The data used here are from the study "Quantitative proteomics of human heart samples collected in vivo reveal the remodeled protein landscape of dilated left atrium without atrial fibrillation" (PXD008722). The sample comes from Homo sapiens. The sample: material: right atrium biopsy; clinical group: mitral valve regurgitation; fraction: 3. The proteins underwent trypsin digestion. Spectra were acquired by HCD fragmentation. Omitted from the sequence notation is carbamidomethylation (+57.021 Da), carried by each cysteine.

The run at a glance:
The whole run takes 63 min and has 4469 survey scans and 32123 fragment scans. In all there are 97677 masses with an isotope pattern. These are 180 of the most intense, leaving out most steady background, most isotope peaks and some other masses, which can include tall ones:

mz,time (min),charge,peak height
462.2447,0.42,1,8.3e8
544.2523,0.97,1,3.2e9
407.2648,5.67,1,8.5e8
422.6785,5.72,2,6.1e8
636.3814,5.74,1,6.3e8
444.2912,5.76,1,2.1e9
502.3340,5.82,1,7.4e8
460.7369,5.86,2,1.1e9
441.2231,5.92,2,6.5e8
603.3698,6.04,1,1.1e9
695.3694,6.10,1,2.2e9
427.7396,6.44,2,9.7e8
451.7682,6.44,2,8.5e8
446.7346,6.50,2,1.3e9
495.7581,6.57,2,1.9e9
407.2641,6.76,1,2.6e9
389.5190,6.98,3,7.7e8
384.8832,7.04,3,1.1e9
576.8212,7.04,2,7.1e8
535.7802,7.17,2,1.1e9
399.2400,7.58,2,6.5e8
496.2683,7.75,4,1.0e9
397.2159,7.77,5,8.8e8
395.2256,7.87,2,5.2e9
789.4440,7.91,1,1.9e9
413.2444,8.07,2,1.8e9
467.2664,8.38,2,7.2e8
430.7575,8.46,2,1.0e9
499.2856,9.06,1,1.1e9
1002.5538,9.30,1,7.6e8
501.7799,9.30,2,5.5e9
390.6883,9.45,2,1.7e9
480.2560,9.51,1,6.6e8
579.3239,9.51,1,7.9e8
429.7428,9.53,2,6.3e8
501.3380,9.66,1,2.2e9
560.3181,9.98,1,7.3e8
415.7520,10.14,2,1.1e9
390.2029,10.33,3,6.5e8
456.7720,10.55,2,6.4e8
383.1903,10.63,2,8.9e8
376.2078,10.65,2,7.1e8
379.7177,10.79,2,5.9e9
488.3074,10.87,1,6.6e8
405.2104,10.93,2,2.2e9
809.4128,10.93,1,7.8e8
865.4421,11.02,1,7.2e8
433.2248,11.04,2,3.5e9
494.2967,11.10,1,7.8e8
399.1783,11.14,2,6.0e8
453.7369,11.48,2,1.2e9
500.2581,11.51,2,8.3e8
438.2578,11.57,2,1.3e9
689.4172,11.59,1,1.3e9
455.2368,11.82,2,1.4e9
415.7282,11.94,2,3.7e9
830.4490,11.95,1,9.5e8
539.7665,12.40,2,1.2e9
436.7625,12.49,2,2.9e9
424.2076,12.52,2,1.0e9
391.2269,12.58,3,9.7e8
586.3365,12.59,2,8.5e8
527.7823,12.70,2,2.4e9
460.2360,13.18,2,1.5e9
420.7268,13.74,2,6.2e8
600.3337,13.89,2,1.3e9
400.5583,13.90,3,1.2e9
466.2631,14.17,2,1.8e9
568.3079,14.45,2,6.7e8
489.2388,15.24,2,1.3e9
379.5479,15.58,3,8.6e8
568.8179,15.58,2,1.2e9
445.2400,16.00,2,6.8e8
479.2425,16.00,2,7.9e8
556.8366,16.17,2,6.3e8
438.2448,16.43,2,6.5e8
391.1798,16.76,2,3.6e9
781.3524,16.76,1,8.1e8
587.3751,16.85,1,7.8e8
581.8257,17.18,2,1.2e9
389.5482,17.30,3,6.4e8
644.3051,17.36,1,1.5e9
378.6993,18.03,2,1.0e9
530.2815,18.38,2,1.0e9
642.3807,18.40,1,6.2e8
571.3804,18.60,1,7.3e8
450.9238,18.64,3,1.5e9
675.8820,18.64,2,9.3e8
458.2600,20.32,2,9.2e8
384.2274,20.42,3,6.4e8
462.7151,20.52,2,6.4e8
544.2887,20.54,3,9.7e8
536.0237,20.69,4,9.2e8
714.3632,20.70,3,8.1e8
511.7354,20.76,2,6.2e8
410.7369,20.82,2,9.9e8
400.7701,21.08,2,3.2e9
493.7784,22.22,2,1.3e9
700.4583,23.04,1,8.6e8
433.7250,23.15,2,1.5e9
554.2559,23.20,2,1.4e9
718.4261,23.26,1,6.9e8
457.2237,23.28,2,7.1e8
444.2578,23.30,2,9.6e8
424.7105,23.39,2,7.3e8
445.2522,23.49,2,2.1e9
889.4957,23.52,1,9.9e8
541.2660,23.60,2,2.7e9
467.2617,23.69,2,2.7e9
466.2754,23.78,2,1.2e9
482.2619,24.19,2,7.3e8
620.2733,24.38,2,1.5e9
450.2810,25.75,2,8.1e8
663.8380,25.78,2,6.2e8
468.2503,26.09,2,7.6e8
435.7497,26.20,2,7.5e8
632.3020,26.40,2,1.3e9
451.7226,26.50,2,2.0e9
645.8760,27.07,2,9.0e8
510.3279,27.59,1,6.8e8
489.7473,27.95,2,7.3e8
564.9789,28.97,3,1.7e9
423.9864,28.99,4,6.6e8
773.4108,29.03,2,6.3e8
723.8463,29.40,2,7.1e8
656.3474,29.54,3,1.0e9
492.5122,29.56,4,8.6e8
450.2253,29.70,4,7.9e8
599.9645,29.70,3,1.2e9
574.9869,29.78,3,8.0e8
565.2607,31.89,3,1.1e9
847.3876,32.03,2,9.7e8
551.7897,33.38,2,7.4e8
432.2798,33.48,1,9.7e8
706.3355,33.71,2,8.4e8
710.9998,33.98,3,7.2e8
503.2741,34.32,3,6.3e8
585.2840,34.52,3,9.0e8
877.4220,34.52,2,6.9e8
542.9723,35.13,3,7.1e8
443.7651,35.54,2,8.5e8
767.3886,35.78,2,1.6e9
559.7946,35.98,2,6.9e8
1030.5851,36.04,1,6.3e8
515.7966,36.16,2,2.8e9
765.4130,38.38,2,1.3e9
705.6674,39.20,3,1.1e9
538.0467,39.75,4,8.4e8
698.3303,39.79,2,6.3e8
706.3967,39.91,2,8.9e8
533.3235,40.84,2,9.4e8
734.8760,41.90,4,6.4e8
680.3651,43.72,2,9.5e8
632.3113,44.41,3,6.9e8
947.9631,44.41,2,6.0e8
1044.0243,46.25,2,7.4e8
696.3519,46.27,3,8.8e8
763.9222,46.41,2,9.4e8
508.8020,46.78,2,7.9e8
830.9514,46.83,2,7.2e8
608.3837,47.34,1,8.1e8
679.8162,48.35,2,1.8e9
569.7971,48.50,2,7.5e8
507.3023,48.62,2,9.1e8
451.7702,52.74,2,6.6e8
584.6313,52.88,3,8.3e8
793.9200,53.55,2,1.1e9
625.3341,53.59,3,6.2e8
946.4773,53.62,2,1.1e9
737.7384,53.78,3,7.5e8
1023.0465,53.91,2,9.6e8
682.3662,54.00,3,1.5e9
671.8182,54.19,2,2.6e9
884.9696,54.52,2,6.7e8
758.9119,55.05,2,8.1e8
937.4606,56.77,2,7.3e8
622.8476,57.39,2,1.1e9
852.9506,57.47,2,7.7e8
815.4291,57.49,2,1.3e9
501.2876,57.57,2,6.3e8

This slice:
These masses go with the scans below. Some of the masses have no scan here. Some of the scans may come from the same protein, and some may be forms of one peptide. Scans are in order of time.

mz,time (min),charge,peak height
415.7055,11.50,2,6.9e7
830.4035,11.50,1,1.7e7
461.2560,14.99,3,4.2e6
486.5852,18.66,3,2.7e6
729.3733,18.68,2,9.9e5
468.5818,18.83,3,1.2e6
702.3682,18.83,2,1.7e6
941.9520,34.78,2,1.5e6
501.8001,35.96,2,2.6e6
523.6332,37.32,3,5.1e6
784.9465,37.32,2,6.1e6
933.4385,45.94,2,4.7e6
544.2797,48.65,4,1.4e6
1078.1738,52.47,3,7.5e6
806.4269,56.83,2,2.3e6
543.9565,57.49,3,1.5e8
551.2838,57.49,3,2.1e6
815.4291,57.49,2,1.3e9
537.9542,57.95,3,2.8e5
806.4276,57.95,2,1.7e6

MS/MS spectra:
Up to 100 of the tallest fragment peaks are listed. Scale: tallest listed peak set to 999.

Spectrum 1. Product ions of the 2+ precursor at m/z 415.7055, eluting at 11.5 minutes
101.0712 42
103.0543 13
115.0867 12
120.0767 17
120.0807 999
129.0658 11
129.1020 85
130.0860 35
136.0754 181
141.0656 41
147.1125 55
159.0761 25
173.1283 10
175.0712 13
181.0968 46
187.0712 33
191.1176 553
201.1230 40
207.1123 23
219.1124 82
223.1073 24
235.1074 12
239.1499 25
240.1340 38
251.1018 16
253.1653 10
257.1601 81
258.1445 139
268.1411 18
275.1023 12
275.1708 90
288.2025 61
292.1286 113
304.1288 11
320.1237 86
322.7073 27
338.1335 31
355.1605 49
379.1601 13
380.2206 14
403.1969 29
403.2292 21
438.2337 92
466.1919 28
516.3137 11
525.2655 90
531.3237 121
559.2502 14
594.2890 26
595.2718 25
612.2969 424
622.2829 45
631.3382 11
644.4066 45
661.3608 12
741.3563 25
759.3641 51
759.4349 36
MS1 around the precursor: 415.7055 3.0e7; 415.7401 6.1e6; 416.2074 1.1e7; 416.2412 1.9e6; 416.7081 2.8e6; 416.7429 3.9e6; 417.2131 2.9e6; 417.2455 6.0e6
Fragment ions: 147.1125 y1; 275.1708 y2; 438.2337 y3; 525.2655 y4; 612.2969 y5; 759.3641 y6; 219.1124 b2; 129.1020 y1-H2O; 130.0860 y1-NH3; 257.1601 y2-H2O; 258.1445 y2-NH3; 594.2890 y5-H2O; 595.2718 y5-NH3; 741.3563 y6-H2O; 191.1176 a2; 175.0712 int SS; 207.1123 int FS-CO; 223.1073 int SY-CO; 235.1074 int FS; 251.1018 int SY; 292.1286 int YQ; 320.1237 int SSY-H2O; 338.1335 int SSY; 379.1601 int SYQ; 466.1919 int SSYQ; 101.0712 Q immonium; 120.0807 F immonium; 136.0754 Y immonium
Call: AFSSYQK
Reliability: confident

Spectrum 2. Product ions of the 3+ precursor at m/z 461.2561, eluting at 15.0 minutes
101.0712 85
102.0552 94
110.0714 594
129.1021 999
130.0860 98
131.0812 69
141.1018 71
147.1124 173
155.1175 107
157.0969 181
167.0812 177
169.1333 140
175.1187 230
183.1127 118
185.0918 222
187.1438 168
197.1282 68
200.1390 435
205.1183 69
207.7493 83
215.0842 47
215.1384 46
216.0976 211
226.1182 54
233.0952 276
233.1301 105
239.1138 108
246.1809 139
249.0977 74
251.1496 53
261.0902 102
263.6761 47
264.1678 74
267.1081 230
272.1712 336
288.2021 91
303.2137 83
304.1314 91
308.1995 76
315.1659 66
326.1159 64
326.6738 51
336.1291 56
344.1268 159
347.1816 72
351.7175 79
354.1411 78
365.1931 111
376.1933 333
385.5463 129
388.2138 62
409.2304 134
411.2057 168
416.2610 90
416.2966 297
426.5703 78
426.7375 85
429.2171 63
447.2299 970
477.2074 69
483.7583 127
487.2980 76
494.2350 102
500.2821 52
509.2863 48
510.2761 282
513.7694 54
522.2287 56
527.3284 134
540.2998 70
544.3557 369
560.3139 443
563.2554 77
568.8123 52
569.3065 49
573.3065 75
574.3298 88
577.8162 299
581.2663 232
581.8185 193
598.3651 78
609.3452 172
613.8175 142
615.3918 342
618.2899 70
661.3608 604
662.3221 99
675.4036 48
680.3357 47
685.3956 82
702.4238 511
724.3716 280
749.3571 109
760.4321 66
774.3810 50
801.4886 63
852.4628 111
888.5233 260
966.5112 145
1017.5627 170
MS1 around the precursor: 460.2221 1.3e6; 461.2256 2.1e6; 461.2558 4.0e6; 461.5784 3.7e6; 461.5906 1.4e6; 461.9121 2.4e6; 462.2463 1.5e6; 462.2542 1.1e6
Fragment ions: 147.1124 y1; 303.2137 y2; 416.2966 y3; 544.3557 y4; 615.3918 y5; 308.1995 y5(2+); 702.4238 y6; 351.7175 y6(2+); 801.4886 y7; 888.5233 y8; 1017.5627 y9; 509.2863 y9(2+); 577.8162 y10(2+); 385.5463 y10(3+); 365.1931 b3; 494.2350 b4; 581.2663 b5; 680.3357 b6; 129.1021 y1-H2O; 130.0860 y1-NH3; 527.3284 y4-NH3; 264.1678 y4-NH3(2+); 598.3651 y5-NH3; 685.3956 y6-NH3; 500.2821 y9-H2O(2+); 568.8123 y10-H2O(2+); 569.3065 y10-NH3(2+); 347.1816 b3-H2O; 477.2074 b4-NH3; 563.2554 b5-H2O; 662.3221 b6-H2O; 749.3571 b7-H2O; 200.1390 a2; 336.1291 int HES-H2O; 354.1411 int HES; 101.0712 Q immonium; 102.0552 E immonium; 110.0714 H immonium
Call: NIHESVSAQIRK
Reliability: confident
Another precursor seems to contribute: GVM[+15.9949]INKDVTHPR (3+), giving 157.0969 b2; 175.1187 y1; 272.1712 y2; 304.1314 b3; 409.2304 y3; 510.2761 y4; 609.3452 y5; 724.3716 y6; 774.3810 b7; 852.4628 y7; 966.5112 y8

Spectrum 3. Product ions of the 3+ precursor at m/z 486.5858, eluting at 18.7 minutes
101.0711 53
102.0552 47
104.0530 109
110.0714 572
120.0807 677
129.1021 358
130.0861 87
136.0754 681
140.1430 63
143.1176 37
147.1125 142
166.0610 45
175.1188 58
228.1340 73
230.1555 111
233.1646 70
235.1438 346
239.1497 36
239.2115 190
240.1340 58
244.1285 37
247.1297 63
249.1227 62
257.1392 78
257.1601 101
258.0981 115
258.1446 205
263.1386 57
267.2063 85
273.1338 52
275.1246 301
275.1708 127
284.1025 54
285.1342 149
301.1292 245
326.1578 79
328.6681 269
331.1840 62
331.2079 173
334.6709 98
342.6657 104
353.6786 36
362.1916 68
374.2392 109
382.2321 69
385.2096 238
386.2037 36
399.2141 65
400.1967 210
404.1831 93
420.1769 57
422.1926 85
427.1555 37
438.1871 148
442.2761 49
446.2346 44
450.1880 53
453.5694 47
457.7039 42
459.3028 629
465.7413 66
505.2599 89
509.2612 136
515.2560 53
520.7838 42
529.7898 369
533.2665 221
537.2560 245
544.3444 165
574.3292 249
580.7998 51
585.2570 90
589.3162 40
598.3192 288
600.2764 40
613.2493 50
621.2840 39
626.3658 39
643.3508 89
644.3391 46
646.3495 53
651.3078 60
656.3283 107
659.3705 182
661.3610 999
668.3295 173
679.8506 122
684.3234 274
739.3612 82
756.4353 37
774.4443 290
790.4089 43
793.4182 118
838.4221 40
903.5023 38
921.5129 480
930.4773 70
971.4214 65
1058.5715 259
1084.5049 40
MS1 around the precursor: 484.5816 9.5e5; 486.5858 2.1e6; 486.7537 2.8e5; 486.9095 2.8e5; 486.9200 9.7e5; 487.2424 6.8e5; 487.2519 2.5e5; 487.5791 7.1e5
Fragment ions: 147.1125 y1; 275.1708 y2; 374.2392 y3; 544.3444 y5; 659.3705 y6; 790.4089 y7; 668.3295 b6; 334.6709 b6(2+); 457.7039 b8(2+); 971.4214 b9; 1084.5049 b10; 129.1021 y1-H2O; 130.0861 y1-NH3; 257.1601 y2-H2O; 258.1446 y2-NH3; 600.2764 y11-NH3(2+); 651.3078 b6-NH3; 326.1578 b6-NH3(2+); 101.0711 Q immonium; 104.0530 M immonium; 110.0714 H immonium
Call: KLHSSDMN[+0.9840]GLVQK
Reliability: fairly confident

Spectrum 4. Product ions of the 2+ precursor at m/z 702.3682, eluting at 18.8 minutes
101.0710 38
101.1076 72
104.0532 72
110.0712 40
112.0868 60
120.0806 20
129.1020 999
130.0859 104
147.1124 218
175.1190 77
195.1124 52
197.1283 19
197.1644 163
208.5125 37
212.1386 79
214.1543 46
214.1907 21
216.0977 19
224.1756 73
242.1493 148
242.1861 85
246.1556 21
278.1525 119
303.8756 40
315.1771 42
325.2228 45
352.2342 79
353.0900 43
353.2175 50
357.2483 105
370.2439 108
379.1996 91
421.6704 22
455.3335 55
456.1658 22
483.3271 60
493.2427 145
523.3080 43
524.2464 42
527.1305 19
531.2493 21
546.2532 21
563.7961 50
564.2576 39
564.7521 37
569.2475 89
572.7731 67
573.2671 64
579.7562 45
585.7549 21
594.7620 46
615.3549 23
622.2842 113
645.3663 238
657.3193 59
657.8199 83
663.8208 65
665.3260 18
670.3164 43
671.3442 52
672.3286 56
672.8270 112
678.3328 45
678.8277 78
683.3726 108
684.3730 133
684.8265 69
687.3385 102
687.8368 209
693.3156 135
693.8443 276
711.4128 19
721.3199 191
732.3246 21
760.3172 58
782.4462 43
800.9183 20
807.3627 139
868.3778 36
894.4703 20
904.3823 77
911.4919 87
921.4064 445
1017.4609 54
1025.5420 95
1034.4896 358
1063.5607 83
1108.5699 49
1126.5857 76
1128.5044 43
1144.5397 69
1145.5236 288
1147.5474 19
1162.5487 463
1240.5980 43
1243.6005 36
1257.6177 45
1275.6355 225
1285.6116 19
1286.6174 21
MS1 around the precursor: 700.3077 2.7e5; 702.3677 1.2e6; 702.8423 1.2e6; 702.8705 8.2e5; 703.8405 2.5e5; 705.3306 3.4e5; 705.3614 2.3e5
Fragment ions: 147.1124 y1; 278.1525 y2; 379.1996 y3; 493.2427 y4; 622.2842 y5; 693.3156 y6; 807.3627 y7; 921.4064 y8; 1034.4896 y9; 1162.5487 y10; 1275.6355 y11; 242.1861 b2; 370.2439 b3; 483.3271 b4; 711.4128 b6; 782.4462 b7; 911.4919 b8; 1025.5420 b9; 1126.5857 b10; 563.7961 b10(2+); 1257.6177 b11; 129.1020 y1-H2O; 130.0859 y1-NH3; 904.3823 y8-NH3; 1017.4609 y9-NH3; 1144.5397 y10-H2O; 1145.5236 y10-NH3; 572.7731 y10-H2O(2+); 573.2671 y10-NH3(2+); 224.1756 b2-H2O; 352.2342 b3-H2O; 353.2175 b3-NH3; 894.4703 b8-NH3; 1108.5699 b10-H2O; 1240.5980 b11-NH3; 101.1076 a1; 214.1907 a2; 455.3335 a4; 214.1543 int IQ-CO; 216.0977 int NT; 242.1493 int IQ; 101.0710 Q immonium; 104.0532 M immonium
Call: KIQINNAENTMK
Reliability: confident

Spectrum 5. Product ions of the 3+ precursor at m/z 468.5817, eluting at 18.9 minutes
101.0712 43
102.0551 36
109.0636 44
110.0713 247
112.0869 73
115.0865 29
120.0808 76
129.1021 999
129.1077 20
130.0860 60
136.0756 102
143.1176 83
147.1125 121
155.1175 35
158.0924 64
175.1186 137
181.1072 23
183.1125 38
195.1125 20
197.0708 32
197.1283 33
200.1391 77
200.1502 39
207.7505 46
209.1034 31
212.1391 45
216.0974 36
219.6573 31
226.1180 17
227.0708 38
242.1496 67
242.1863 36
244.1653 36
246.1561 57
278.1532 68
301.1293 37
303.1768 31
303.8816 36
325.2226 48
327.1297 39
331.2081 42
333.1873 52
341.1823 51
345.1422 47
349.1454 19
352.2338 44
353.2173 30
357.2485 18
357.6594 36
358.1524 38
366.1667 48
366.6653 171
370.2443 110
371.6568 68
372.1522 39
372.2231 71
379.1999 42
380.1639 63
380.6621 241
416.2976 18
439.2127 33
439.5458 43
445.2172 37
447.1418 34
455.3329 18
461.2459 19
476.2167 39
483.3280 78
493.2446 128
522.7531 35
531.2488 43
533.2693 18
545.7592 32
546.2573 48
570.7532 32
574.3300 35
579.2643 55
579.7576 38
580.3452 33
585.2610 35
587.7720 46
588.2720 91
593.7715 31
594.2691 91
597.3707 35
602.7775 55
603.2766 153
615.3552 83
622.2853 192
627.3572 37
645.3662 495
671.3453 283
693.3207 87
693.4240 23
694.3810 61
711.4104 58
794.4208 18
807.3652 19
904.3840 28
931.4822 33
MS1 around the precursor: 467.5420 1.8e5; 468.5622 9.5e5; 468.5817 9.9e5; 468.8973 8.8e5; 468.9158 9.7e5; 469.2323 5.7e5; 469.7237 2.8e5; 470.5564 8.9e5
The same neutral mass as scan 4, in a different charge state and at about the same time. Recurring here: scan 4's b6, y1, y2, y3, y4, y5, y6 and y7.
Fragment ions: 147.1125 y1; 278.1532 y2; 379.1999 y3; 493.2446 y4; 622.2853 y5; 693.3207 y6; 807.3652 y7; 242.1863 b2; 370.2443 b3; 483.3280 b4; 597.3707 b5; 711.4104 b6; 129.1021 y1-H2O; 130.0860 y1-NH3; 476.2167 y4-NH3; 904.3840 y8-NH3; 352.2338 b3-H2O; 353.2173 b3-NH3; 580.3452 b5-NH3; 694.3810 b6-NH3; 455.3329 a4; 101.0712 Q immonium; 102.0551 E immonium
Call: KIQINNAENTMK
Reliability: confident

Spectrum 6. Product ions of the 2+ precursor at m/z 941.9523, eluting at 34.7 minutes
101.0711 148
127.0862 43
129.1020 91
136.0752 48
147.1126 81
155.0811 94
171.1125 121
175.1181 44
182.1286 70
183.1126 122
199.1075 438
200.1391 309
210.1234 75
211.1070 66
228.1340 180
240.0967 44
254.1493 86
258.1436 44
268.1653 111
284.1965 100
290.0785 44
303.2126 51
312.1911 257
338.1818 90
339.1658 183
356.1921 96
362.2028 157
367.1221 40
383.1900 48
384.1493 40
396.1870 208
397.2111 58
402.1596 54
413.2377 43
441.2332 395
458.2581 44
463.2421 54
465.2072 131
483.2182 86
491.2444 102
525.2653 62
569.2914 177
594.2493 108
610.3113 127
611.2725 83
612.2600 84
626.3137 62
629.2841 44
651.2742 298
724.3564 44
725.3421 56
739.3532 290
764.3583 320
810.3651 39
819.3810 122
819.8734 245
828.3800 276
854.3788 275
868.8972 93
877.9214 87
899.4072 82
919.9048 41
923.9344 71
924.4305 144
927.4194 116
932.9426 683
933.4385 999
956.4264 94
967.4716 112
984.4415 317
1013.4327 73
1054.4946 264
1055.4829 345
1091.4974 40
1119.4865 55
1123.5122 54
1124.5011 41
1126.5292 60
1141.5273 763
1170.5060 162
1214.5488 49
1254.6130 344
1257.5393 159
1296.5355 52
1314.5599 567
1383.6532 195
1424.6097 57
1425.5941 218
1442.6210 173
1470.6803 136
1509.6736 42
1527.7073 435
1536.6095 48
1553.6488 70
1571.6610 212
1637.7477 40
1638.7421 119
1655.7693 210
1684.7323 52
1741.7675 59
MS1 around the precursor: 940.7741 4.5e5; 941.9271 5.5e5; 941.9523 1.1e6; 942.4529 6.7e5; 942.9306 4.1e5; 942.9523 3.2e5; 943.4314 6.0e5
Fragment ions: 147.1126 y1; 303.2126 y2; 463.2421 y3; 610.3113 y4; 739.3532 y5; 854.3788 y6; 967.4716 y7; 1054.4946 y8; 1141.5273 y9; 1254.6130 y10; 1383.6532 y11; 1470.6803 y12; 1527.7073 y13; 764.3583 y13(2+); 1655.7693 y14; 828.3800 y14(2+); 877.9214 y15(2+); 228.1340 b2; 356.1921 b3; 629.2841 b6; 868.8972 b15(2+); 129.1020 y1-H2O; 1123.5122 y9-H2O; 1124.5011 y9-NH3; 1637.7477 y14-H2O; 1638.7421 y14-NH3; 819.3810 y14-H2O(2+); 819.8734 y14-NH3(2+); 210.1234 b2-H2O; 211.1070 b2-NH3; 338.1818 b3-H2O; 339.1658 b3-NH3; 396.1870 b4-NH3; 483.2182 b5-NH3; 611.2725 b6-H2O; 612.2600 b6-NH3; 724.3564 b7-H2O; 725.3421 b7-NH3; 899.4072 b9-NH3; 1126.5292 b11-H2O; 101.0711 a1; 200.1391 a2; 932.9426 parent-H2O(2+); 933.4385 parent-NH3(2+); 402.1596 int QGSE
Call: QVQGSEISSIDEFCRK
Reliability: confident

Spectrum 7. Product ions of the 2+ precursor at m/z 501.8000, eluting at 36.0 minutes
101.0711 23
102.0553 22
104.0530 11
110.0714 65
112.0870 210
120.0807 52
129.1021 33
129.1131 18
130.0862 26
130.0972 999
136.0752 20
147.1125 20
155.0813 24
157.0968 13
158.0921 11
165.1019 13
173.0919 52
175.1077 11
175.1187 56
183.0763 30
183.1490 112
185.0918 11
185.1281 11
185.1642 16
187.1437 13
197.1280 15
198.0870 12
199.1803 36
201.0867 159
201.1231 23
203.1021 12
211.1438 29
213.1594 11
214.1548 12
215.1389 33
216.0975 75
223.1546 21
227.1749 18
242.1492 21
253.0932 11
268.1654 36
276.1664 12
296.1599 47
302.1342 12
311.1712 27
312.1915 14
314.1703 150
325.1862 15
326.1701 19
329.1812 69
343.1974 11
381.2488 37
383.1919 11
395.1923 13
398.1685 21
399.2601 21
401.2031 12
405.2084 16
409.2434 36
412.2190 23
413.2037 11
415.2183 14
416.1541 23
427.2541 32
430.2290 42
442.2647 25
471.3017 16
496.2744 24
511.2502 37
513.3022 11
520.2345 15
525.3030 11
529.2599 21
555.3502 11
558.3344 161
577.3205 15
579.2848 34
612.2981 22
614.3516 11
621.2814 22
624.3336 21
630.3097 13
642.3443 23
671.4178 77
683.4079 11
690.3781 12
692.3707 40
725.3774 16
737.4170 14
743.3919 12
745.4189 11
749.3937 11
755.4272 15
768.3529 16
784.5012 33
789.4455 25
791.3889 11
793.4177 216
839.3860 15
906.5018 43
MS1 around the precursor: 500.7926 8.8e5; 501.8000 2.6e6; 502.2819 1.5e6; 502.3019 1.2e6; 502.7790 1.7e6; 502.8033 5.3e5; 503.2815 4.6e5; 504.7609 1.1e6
Fragment ions: none made
Call: unknown

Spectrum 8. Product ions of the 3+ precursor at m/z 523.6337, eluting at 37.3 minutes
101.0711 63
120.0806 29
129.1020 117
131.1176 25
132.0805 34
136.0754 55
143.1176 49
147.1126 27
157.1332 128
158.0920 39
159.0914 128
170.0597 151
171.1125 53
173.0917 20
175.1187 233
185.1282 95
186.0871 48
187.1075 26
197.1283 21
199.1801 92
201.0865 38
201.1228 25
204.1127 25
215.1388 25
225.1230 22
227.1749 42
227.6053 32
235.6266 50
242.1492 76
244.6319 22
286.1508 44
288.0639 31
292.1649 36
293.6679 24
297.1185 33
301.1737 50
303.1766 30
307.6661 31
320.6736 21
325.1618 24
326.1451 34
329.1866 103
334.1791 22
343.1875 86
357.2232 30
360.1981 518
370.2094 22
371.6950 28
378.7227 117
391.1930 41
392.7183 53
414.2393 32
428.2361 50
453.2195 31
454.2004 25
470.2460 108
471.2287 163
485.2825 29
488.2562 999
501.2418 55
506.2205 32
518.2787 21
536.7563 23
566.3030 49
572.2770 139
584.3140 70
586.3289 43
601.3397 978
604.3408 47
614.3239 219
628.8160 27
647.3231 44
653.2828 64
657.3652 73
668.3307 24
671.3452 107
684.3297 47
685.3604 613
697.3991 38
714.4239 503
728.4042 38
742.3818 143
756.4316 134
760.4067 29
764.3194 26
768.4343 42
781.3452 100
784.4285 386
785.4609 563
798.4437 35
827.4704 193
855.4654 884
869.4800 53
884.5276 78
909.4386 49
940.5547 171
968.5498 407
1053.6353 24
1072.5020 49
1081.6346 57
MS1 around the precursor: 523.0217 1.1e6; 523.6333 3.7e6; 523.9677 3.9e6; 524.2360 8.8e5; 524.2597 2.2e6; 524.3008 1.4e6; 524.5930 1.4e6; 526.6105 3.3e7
Fragment ions: 175.1187 y1; 303.1766 y2; 360.1981 y3; 488.2562 y4; 244.6319 y4(2+); 601.3397 y5; 301.1737 y5(2+); 714.4239 y6; 785.4609 y7; 884.5276 y8; 728.4042 y13(2+); 201.1228 b2; 357.2232 b3; 485.2825 b4; 614.3239 b5; 307.6661 b5(2+); 685.3604 b6; 343.1875 b6(2+); 784.4285 b7; 392.7183 b7(2+); 855.4654 b8; 428.2361 b8(2+); 968.5498 b9; 1081.6346 b10; 158.0920 y1-NH3; 286.1508 y2-NH3; 470.2460 y4-H2O; 471.2287 y4-NH3; 584.3140 y5-NH3; 697.3991 y6-NH3; 768.4343 y7-NH3; 668.3307 b6-NH3; 334.1791 b6-H2O(2+); 586.3289 a5; 657.3652 a6; 756.4316 a7; 827.4704 a8; 940.5547 a9; 1053.6353 a10; 143.1176 int AV-CO; 157.1332 int AL-CO; 171.1125 int AV; 173.0917 int EA-CO; 185.1282 int AL; 186.0871 int QG; 199.1801 int LL-CO; 201.0865 int EA; 227.1749 int LL; 242.1492 int LQ; 501.2418 int SRQE; 101.0711 Q immonium
Call: LSRQEAVALLQGQR
Reliability: confident

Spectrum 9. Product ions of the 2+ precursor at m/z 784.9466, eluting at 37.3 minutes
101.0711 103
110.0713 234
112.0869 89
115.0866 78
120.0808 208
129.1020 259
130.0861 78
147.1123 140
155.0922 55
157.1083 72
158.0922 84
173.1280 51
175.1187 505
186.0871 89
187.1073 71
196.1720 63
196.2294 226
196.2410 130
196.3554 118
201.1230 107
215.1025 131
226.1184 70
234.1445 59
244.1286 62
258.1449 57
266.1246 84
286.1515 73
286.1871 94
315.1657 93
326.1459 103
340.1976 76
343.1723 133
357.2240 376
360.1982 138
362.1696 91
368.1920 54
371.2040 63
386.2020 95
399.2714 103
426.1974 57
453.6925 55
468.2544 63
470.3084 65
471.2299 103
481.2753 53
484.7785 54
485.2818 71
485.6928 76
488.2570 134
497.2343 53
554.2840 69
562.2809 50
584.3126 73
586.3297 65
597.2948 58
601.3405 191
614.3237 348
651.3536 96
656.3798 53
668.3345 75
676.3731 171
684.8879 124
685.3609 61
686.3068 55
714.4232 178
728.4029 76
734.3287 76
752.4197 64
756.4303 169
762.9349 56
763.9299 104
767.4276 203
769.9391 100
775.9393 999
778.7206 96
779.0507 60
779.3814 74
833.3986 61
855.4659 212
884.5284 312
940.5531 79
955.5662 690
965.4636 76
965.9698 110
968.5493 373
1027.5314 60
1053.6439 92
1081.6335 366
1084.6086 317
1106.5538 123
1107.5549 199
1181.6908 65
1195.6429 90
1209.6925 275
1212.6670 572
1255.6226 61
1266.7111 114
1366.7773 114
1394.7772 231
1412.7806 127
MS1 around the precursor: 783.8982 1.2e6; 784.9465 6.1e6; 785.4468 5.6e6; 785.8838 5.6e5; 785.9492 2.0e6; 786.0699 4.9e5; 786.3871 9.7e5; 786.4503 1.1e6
Same neutral mass as scan 8, at another charge and at about the same time. The peaks in common include that scan's b10, y1, y3, y4, y5, y6, y8 and y13(2+).
Fragment ions: 175.1187 y1; 360.1982 y3; 488.2570 y4; 601.3405 y5; 714.4232 y6; 884.5284 y8; 955.5662 y9; 1084.6086 y10; 1212.6670 y11; 684.8879 y12(2+); 728.4029 y13(2+); 201.1230 b2; 357.2240 b3; 485.2818 b4; 614.3237 b5; 685.3609 b6; 855.4659 b8; 968.5493 b9; 484.7785 b9(2+); 1081.6335 b10; 1209.6925 b11; 1266.7111 b12; 1394.7772 b13; 157.1083 y1-H2O; 158.0922 y1-NH3; 286.1515 y2-NH3; 343.1723 y3-NH3; 471.2299 y4-NH3; 584.3126 y5-NH3; 1195.6429 y11-NH3; 676.3731 y12-NH3(2+); 340.1976 b3-NH3; 468.2544 b4-NH3; 597.2948 b5-NH3; 668.3345 b6-NH3; 173.1280 a2; 586.3297 a5; 940.5531 a9; 1053.6439 a10; 1181.6908 a11; 1366.7773 a13; 775.9393 parent-H2O(2+); 186.0871 int QG; 101.0711 Q immonium; 112.0869 R-NH3 immonium
Call: LSRQEAVALLQGQR
Reliability: confident

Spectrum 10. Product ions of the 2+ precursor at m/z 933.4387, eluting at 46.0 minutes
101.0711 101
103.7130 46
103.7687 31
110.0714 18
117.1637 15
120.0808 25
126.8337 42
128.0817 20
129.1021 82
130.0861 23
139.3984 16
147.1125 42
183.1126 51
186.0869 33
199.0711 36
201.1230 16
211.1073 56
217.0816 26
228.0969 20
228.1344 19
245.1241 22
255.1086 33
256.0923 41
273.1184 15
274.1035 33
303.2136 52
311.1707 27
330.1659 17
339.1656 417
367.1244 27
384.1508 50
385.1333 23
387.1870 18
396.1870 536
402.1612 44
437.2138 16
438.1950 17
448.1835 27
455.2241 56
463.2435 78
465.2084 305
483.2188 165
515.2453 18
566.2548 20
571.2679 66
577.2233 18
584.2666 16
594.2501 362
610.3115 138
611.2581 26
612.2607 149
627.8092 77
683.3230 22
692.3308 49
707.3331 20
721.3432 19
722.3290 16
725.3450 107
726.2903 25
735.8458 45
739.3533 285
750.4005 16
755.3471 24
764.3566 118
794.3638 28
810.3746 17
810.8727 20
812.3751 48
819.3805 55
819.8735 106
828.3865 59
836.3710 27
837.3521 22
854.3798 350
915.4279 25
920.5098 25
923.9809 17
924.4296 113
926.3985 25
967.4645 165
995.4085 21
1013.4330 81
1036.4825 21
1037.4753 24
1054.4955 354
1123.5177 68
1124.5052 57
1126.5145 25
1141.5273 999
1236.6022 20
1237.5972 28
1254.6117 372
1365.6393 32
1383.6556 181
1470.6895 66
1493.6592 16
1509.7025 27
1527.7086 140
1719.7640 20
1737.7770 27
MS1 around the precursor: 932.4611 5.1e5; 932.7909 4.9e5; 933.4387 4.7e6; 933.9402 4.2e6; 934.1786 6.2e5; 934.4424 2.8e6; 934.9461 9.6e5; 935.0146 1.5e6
Compared with scan 6, this peptide measures about 17.03 Da lighter. Shared peaks include that scan's y8, y9, y10, y11, y12, y13, y13(2+) and y14(2+). Shifted by that mass: that scan's b2 to 211.1073, b3 to 339.1656, b6 to 612.2607.
Fragment ions: 147.1125 y1; 303.2136 y2; 463.2435 y3; 610.3115 y4; 739.3533 y5; 854.3798 y6; 967.4645 y7; 1054.4955 y8; 1141.5273 y9; 571.2679 y9(2+); 1254.6117 y10; 627.8092 y10(2+); 1383.6556 y11; 692.3308 y11(2+); 1470.6895 y12; 735.8458 y12(2+); 1527.7086 y13; 764.3566 y13(2+); 828.3865 y14(2+); 211.1073 b2; 339.1656 b3; 396.1870 b4; 483.2188 b5; 612.2607 b6; 725.3450 b7; 812.3751 b8; 1719.7640 b15; 129.1021 y1-H2O; 130.0861 y1-NH3; 721.3432 y5-H2O; 722.3290 y5-NH3; 836.3710 y6-H2O; 837.3521 y6-NH3; 1036.4825 y8-H2O; 1037.4753 y8-NH3; 1123.5177 y9-H2O; 1124.5052 y9-NH3; 1236.6022 y10-H2O; 1365.6393 y11-H2O; 683.3230 y11-H2O(2+); 1509.7025 y13-H2O; 755.3471 y13-H2O(2+); 819.3805 y14-H2O(2+); 819.8735 y14-NH3(2+); 465.2084 b5-H2O; 594.2501 b6-H2O; 707.3331 b7-H2O; 794.3638 b8-H2O; 183.1126 a2; 311.1707 a3; 455.2241 a5; 584.2666 a6; 924.4296 parent-H2O(2+); 186.0869 int QG; 199.0711 int SE-H2O; 201.1230 int IS; 217.0816 int SE; 228.1344 int VQ; 255.1086 int QGS-H2O; 256.0923 int GSE-H2O; 273.1184 int QGS; 274.1035 int GSE; 330.1659 int SEI; 387.1870 int GSEI; 402.1612 int QGSE; 101.0711 Q immonium; 120.0808 F immonium; 1237.5972 y10-H2O+i
Call: [-17.0265]-QVQGSEISSIDEFCRK
Reliability: confident

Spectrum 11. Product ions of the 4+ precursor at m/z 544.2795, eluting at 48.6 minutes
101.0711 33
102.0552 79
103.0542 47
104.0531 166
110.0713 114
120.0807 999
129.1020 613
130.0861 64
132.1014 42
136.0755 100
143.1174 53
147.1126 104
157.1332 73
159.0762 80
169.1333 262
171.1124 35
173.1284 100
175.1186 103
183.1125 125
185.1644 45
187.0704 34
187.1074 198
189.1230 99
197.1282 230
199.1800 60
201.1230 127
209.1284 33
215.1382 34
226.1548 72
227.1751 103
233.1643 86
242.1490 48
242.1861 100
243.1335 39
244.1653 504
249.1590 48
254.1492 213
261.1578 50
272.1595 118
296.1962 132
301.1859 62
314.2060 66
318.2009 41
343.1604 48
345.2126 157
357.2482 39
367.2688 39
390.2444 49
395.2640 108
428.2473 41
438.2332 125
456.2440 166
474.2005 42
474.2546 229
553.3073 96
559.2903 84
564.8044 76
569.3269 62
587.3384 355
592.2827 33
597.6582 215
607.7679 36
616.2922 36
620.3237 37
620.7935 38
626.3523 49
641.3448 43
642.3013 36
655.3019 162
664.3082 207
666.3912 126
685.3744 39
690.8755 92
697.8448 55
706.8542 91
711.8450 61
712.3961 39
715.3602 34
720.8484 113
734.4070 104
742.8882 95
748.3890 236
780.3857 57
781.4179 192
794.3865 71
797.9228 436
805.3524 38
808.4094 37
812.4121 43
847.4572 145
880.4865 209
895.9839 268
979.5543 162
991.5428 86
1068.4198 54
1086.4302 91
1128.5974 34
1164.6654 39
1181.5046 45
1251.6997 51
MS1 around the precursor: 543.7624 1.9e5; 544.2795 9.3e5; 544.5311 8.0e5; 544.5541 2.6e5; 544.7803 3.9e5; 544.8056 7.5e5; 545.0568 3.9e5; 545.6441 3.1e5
Fragment ions: 147.1126 y1; 244.1653 y2; 345.2126 y3; 474.2546 y4; 587.3384 y5; 734.4070 y6; 991.5428 y9; 1128.5974 y10; 564.8044 y10(2+); 685.3744 y12(2+); 742.8882 y13(2+); 808.4094 y14(2+); 242.1861 b2; 428.2473 b4; 559.2903 b5; 805.3524 b7; 592.2827 b10(2+); 620.7935 b11(2+); 664.3082 b12(2+); 720.8484 b13(2+); 794.3865 b14(2+); 129.1020 y1-H2O; 130.0861 y1-NH3; 226.1548 y2-H2O; 456.2440 y4-H2O; 569.3269 y5-H2O; 620.3237 y11-NH3(2+); 655.3019 b12-H2O(2+); 711.8450 b13-H2O(2+); 101.0711 Q immonium; 102.0552 E immonium; 104.0531 M immonium; 110.0713 H immonium; 120.0807 F immonium
Call: LKGEMMDLQHGSLFLQ[+0.9840]TPK
Reliability: confident

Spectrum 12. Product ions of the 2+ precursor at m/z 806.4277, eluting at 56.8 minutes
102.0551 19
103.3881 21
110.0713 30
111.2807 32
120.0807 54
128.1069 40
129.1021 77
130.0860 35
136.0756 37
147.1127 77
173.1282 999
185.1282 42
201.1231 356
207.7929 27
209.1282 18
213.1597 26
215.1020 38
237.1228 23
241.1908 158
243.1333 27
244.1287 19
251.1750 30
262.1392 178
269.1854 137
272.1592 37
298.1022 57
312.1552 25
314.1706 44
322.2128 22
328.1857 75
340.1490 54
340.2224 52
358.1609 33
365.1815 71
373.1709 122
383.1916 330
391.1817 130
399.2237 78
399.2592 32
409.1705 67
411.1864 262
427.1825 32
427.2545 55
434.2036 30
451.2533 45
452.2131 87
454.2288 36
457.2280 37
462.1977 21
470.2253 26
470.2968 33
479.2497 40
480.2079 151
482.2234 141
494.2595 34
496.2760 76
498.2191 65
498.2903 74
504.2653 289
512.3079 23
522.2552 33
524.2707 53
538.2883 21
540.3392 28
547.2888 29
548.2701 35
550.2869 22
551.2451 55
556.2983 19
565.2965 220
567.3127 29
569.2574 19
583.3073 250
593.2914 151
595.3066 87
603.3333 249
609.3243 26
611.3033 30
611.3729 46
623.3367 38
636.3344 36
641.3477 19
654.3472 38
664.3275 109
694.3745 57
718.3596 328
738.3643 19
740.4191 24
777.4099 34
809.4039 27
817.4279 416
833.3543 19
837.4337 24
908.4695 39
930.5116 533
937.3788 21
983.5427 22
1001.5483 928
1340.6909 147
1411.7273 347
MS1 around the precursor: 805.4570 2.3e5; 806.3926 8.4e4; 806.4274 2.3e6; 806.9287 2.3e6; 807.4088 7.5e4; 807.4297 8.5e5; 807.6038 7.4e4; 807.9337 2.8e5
Fragment ions: 147.1127 y1; 262.1392 y2; 391.1817 y3; 504.2653 y4; 603.3333 y5; 718.3596 y6; 817.4279 y7; 930.5116 y8; 1001.5483 y9; 1340.6909 y12; 1411.7273 y13; 201.1231 b2; 272.1592 b3; 498.2191 b5; 611.3033 b6; 129.1021 y1-H2O; 130.0860 y1-NH3; 244.1287 y2-H2O; 373.1709 y3-H2O; 983.5427 y9-H2O; 480.2079 b5-H2O; 593.2914 b6-H2O; 664.3275 b7-H2O; 777.4099 b8-H2O; 173.1282 a2; 470.2253 a5; 583.3073 a6; 185.1282 int LA; 213.1597 int LV; 215.1020 int VD; 243.1333 int EL; 298.1022 int AD[-18.0106]E; 314.1706 int ELA; 328.1857 int LVD; 340.1490 int D[-18.0106]EL; 358.1609 int LED; 399.2237 int ALVD; 411.1864 int LAD[-18.0106]E; 427.2545 int ELAL; 457.2280 int DVLE; 102.0551 E immonium
Call: SLAD[-18.0106]ELALVDVLEDK
Reliability: leaning
Other candidates: SLADE[-18.0106]LALVDVLEDK - doubtful

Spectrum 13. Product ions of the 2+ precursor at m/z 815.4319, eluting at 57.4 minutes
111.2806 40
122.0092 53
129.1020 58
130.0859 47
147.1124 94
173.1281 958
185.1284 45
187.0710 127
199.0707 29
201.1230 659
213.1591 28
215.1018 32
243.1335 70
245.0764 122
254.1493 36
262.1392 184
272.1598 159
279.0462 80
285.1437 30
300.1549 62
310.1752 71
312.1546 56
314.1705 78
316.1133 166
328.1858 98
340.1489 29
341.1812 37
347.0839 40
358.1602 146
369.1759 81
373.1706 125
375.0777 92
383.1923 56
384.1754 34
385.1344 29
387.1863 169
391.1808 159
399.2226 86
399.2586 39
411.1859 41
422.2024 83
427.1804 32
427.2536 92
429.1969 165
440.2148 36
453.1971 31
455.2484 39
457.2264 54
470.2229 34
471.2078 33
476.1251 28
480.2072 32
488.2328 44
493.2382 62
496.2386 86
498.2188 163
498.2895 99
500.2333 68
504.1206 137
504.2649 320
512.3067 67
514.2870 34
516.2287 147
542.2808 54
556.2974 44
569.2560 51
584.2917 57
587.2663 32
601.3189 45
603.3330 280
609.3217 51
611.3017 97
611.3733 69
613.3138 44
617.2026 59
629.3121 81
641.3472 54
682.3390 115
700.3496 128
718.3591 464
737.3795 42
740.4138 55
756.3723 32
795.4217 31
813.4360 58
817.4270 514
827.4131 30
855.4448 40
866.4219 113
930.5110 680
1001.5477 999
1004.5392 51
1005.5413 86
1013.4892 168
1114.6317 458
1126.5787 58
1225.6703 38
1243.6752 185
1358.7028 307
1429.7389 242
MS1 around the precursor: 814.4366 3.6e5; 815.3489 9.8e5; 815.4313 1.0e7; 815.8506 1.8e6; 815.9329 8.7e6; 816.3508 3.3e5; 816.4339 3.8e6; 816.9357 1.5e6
Fragment ions: 147.1124 y1; 262.1392 y2; 391.1808 y3; 504.2649 y4; 603.3330 y5; 718.3591 y6; 817.4270 y7; 930.5110 y8; 1001.5477 y9; 1114.6317 y10; 1243.6752 y11; 1358.7028 y12; 1429.7389 y13; 201.1230 b2; 272.1598 b3; 387.1863 b4; 516.2287 b5; 629.3121 b6; 700.3496 b7; 813.4360 b8; 129.1020 y1-H2O; 130.0859 y1-NH3; 373.1706 y3-H2O; 1225.6703 y11-H2O; 254.1493 b3-H2O; 369.1759 b4-H2O; 498.2188 b5-H2O; 611.3017 b6-H2O; 682.3390 b7-H2O; 795.4217 b8-H2O; 173.1281 a2; 488.2328 a5; 601.3189 a6; 185.1284 int LA; 187.0710 int AD; 213.1591 int LV; 215.1018 int VD; 243.1335 int EL; 245.0764 int DE; 300.1549 int LAD; 314.1705 int ELA; 316.1133 int ADE; 328.1858 int LVD; 340.1489 int DEL-H2O; 358.1602 int DEL; 399.2226 int ALVD; 427.2536 int ELAL; 429.1969 int LADE; 457.2264 int DVLE
Call: SLADELALVDVLEDK
Reliability: confident

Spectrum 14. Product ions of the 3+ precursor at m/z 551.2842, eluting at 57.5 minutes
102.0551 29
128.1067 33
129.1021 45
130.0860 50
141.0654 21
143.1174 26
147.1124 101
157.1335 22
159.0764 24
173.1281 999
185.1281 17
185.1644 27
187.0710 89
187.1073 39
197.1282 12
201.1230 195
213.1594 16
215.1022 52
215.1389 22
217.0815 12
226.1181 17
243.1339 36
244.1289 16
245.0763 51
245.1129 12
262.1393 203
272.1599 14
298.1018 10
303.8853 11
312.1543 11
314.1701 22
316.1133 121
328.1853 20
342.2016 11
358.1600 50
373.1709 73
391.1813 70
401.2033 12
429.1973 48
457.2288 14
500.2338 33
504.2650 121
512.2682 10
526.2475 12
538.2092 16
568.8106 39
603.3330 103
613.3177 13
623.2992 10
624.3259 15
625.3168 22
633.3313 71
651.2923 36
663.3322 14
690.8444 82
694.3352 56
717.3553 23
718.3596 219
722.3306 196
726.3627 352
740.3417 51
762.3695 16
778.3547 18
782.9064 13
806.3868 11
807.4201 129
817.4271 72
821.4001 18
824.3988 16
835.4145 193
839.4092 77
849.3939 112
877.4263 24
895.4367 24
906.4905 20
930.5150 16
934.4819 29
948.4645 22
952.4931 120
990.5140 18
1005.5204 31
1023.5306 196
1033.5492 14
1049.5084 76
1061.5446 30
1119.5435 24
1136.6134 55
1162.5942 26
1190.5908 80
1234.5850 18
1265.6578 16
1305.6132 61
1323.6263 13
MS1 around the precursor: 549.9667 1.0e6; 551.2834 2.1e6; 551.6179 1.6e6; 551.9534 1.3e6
Fragment ions: none made
Call: no reliable match

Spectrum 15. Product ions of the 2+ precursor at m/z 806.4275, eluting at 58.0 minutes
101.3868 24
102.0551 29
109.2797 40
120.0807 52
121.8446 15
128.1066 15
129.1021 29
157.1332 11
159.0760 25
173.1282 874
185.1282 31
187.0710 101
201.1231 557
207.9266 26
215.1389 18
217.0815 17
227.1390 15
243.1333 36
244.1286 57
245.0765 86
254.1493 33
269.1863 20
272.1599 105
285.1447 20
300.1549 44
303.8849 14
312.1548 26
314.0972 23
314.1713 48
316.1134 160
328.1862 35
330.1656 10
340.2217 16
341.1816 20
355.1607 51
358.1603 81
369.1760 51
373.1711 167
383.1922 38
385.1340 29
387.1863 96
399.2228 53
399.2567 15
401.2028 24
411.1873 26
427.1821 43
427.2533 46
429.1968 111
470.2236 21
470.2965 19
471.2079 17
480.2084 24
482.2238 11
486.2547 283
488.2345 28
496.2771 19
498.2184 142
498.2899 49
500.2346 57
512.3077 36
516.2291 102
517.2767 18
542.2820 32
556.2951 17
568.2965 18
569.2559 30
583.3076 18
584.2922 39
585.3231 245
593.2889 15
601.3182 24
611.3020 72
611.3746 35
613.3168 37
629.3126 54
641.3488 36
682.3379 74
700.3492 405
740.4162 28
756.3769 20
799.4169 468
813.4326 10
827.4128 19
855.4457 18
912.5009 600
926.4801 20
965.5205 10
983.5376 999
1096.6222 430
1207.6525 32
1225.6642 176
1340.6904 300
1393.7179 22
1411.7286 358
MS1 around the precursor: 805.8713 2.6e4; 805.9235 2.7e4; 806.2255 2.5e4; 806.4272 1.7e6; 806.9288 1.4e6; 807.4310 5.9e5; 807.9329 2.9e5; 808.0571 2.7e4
Compared with scan 13, this peptide measures about 18.01 Da lighter. The peaks in common include scan 13's b2, b3, b4, b5, b6, b7 and b8. Shifted by that mass: that scan's y2 to 244.1286, y3 to 373.1711, y4 to 486.2547, y5 to 585.3231, y7 to 799.4169.
Fragment ions: 244.1286 y2; 373.1711 y3; 486.2547 y4; 585.3231 y5; 799.4169 y7; 983.5376 y9; 1096.6222 y10; 1225.6642 y11; 1340.6904 y12; 1411.7286 y13; 201.1231 b2; 272.1599 b3; 387.1863 b4; 516.2291 b5; 629.3126 b6; 700.3492 b7; 813.4326 b8; 912.5009 b9; 129.1021 y1-H2O; 355.1607 y3-H2O; 568.2965 y5-NH3; 965.5205 y9-H2O; 1207.6525 y11-H2O; 1393.7179 y13-H2O; 254.1493 b3-H2O; 369.1760 b4-H2O; 498.2184 b5-H2O; 611.3020 b6-H2O; 682.3379 b7-H2O; 173.1282 a2; 488.2345 a5; 601.3182 a6; 157.1332 int LA-CO; 159.0760 int AD-CO; 185.1282 int LA; 187.0710 int AD; 215.1389 int EL-CO; 217.0815 int DE-CO; 243.1333 int EL; 245.0765 int DE; 300.1549 int LAD; 314.1713 int ELA; 316.1134 int ADE; 328.1862 int LVD; 358.1603 int DEL; 399.2228 int ALVD; 427.2533 int ELAL; 429.1968 int LADE; 102.0551 E immonium
Call: SLADELALVDVLED[-18.0106]K
Reliability: fairly confident

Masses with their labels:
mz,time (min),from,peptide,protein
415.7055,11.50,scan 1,AFSSYQK,AFM
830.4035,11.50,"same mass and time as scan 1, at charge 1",AFSSYQK,AFM
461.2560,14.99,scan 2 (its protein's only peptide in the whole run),NIHESVSAQIRK,CAMK1D (rests on one peptide)
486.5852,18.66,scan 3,KLHSSDMN[+0.9840]GLVQK,LAMA4
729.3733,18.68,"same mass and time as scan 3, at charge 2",KLHSSDMN[+0.9840]GLVQK,LAMA4
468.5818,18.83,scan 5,KIQINNAENTMK,LAMA4
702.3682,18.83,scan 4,KIQINNAENTMK,LAMA4
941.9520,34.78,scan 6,QVQGSEISSIDEFCRK,VPS28
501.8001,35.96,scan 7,no label,-
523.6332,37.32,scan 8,LSRQEAVALLQGQR,CRK
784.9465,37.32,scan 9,LSRQEAVALLQGQR,CRK
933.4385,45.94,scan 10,[-17.0265]-QVQGSEISSIDEFCRK,VPS28
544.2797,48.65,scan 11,LKGEMMDLQHGSLFLQ[+0.9840]TPK,LDHB
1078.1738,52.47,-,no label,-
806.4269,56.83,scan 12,SLAD[-18.0106]ELALVDVLEDK (site uncertain),LDHB
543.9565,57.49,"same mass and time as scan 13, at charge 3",SLADELALVDVLEDK,LDHB
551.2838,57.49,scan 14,no label,-
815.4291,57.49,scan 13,SLADELALVDVLEDK,LDHB
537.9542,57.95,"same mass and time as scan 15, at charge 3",SLADELALVDVLED[-18.0106]K,LDHB
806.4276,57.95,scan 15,SLADELALVDVLED[-18.0106]K,LDHB

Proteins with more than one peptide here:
- Scans 3, 4 and 5: 2 peptides of Laminin subunit alpha-4 (LAMA4, Q16363). These scans cover residues 336-347 and 607-619 of its 1823 residues.
- Scans 11, 12, 13 and 15: 2 peptides of L-lactate dehydrogenase B chain (LDHB, P07195). These scans cover residues 44-77 of its 334 residues.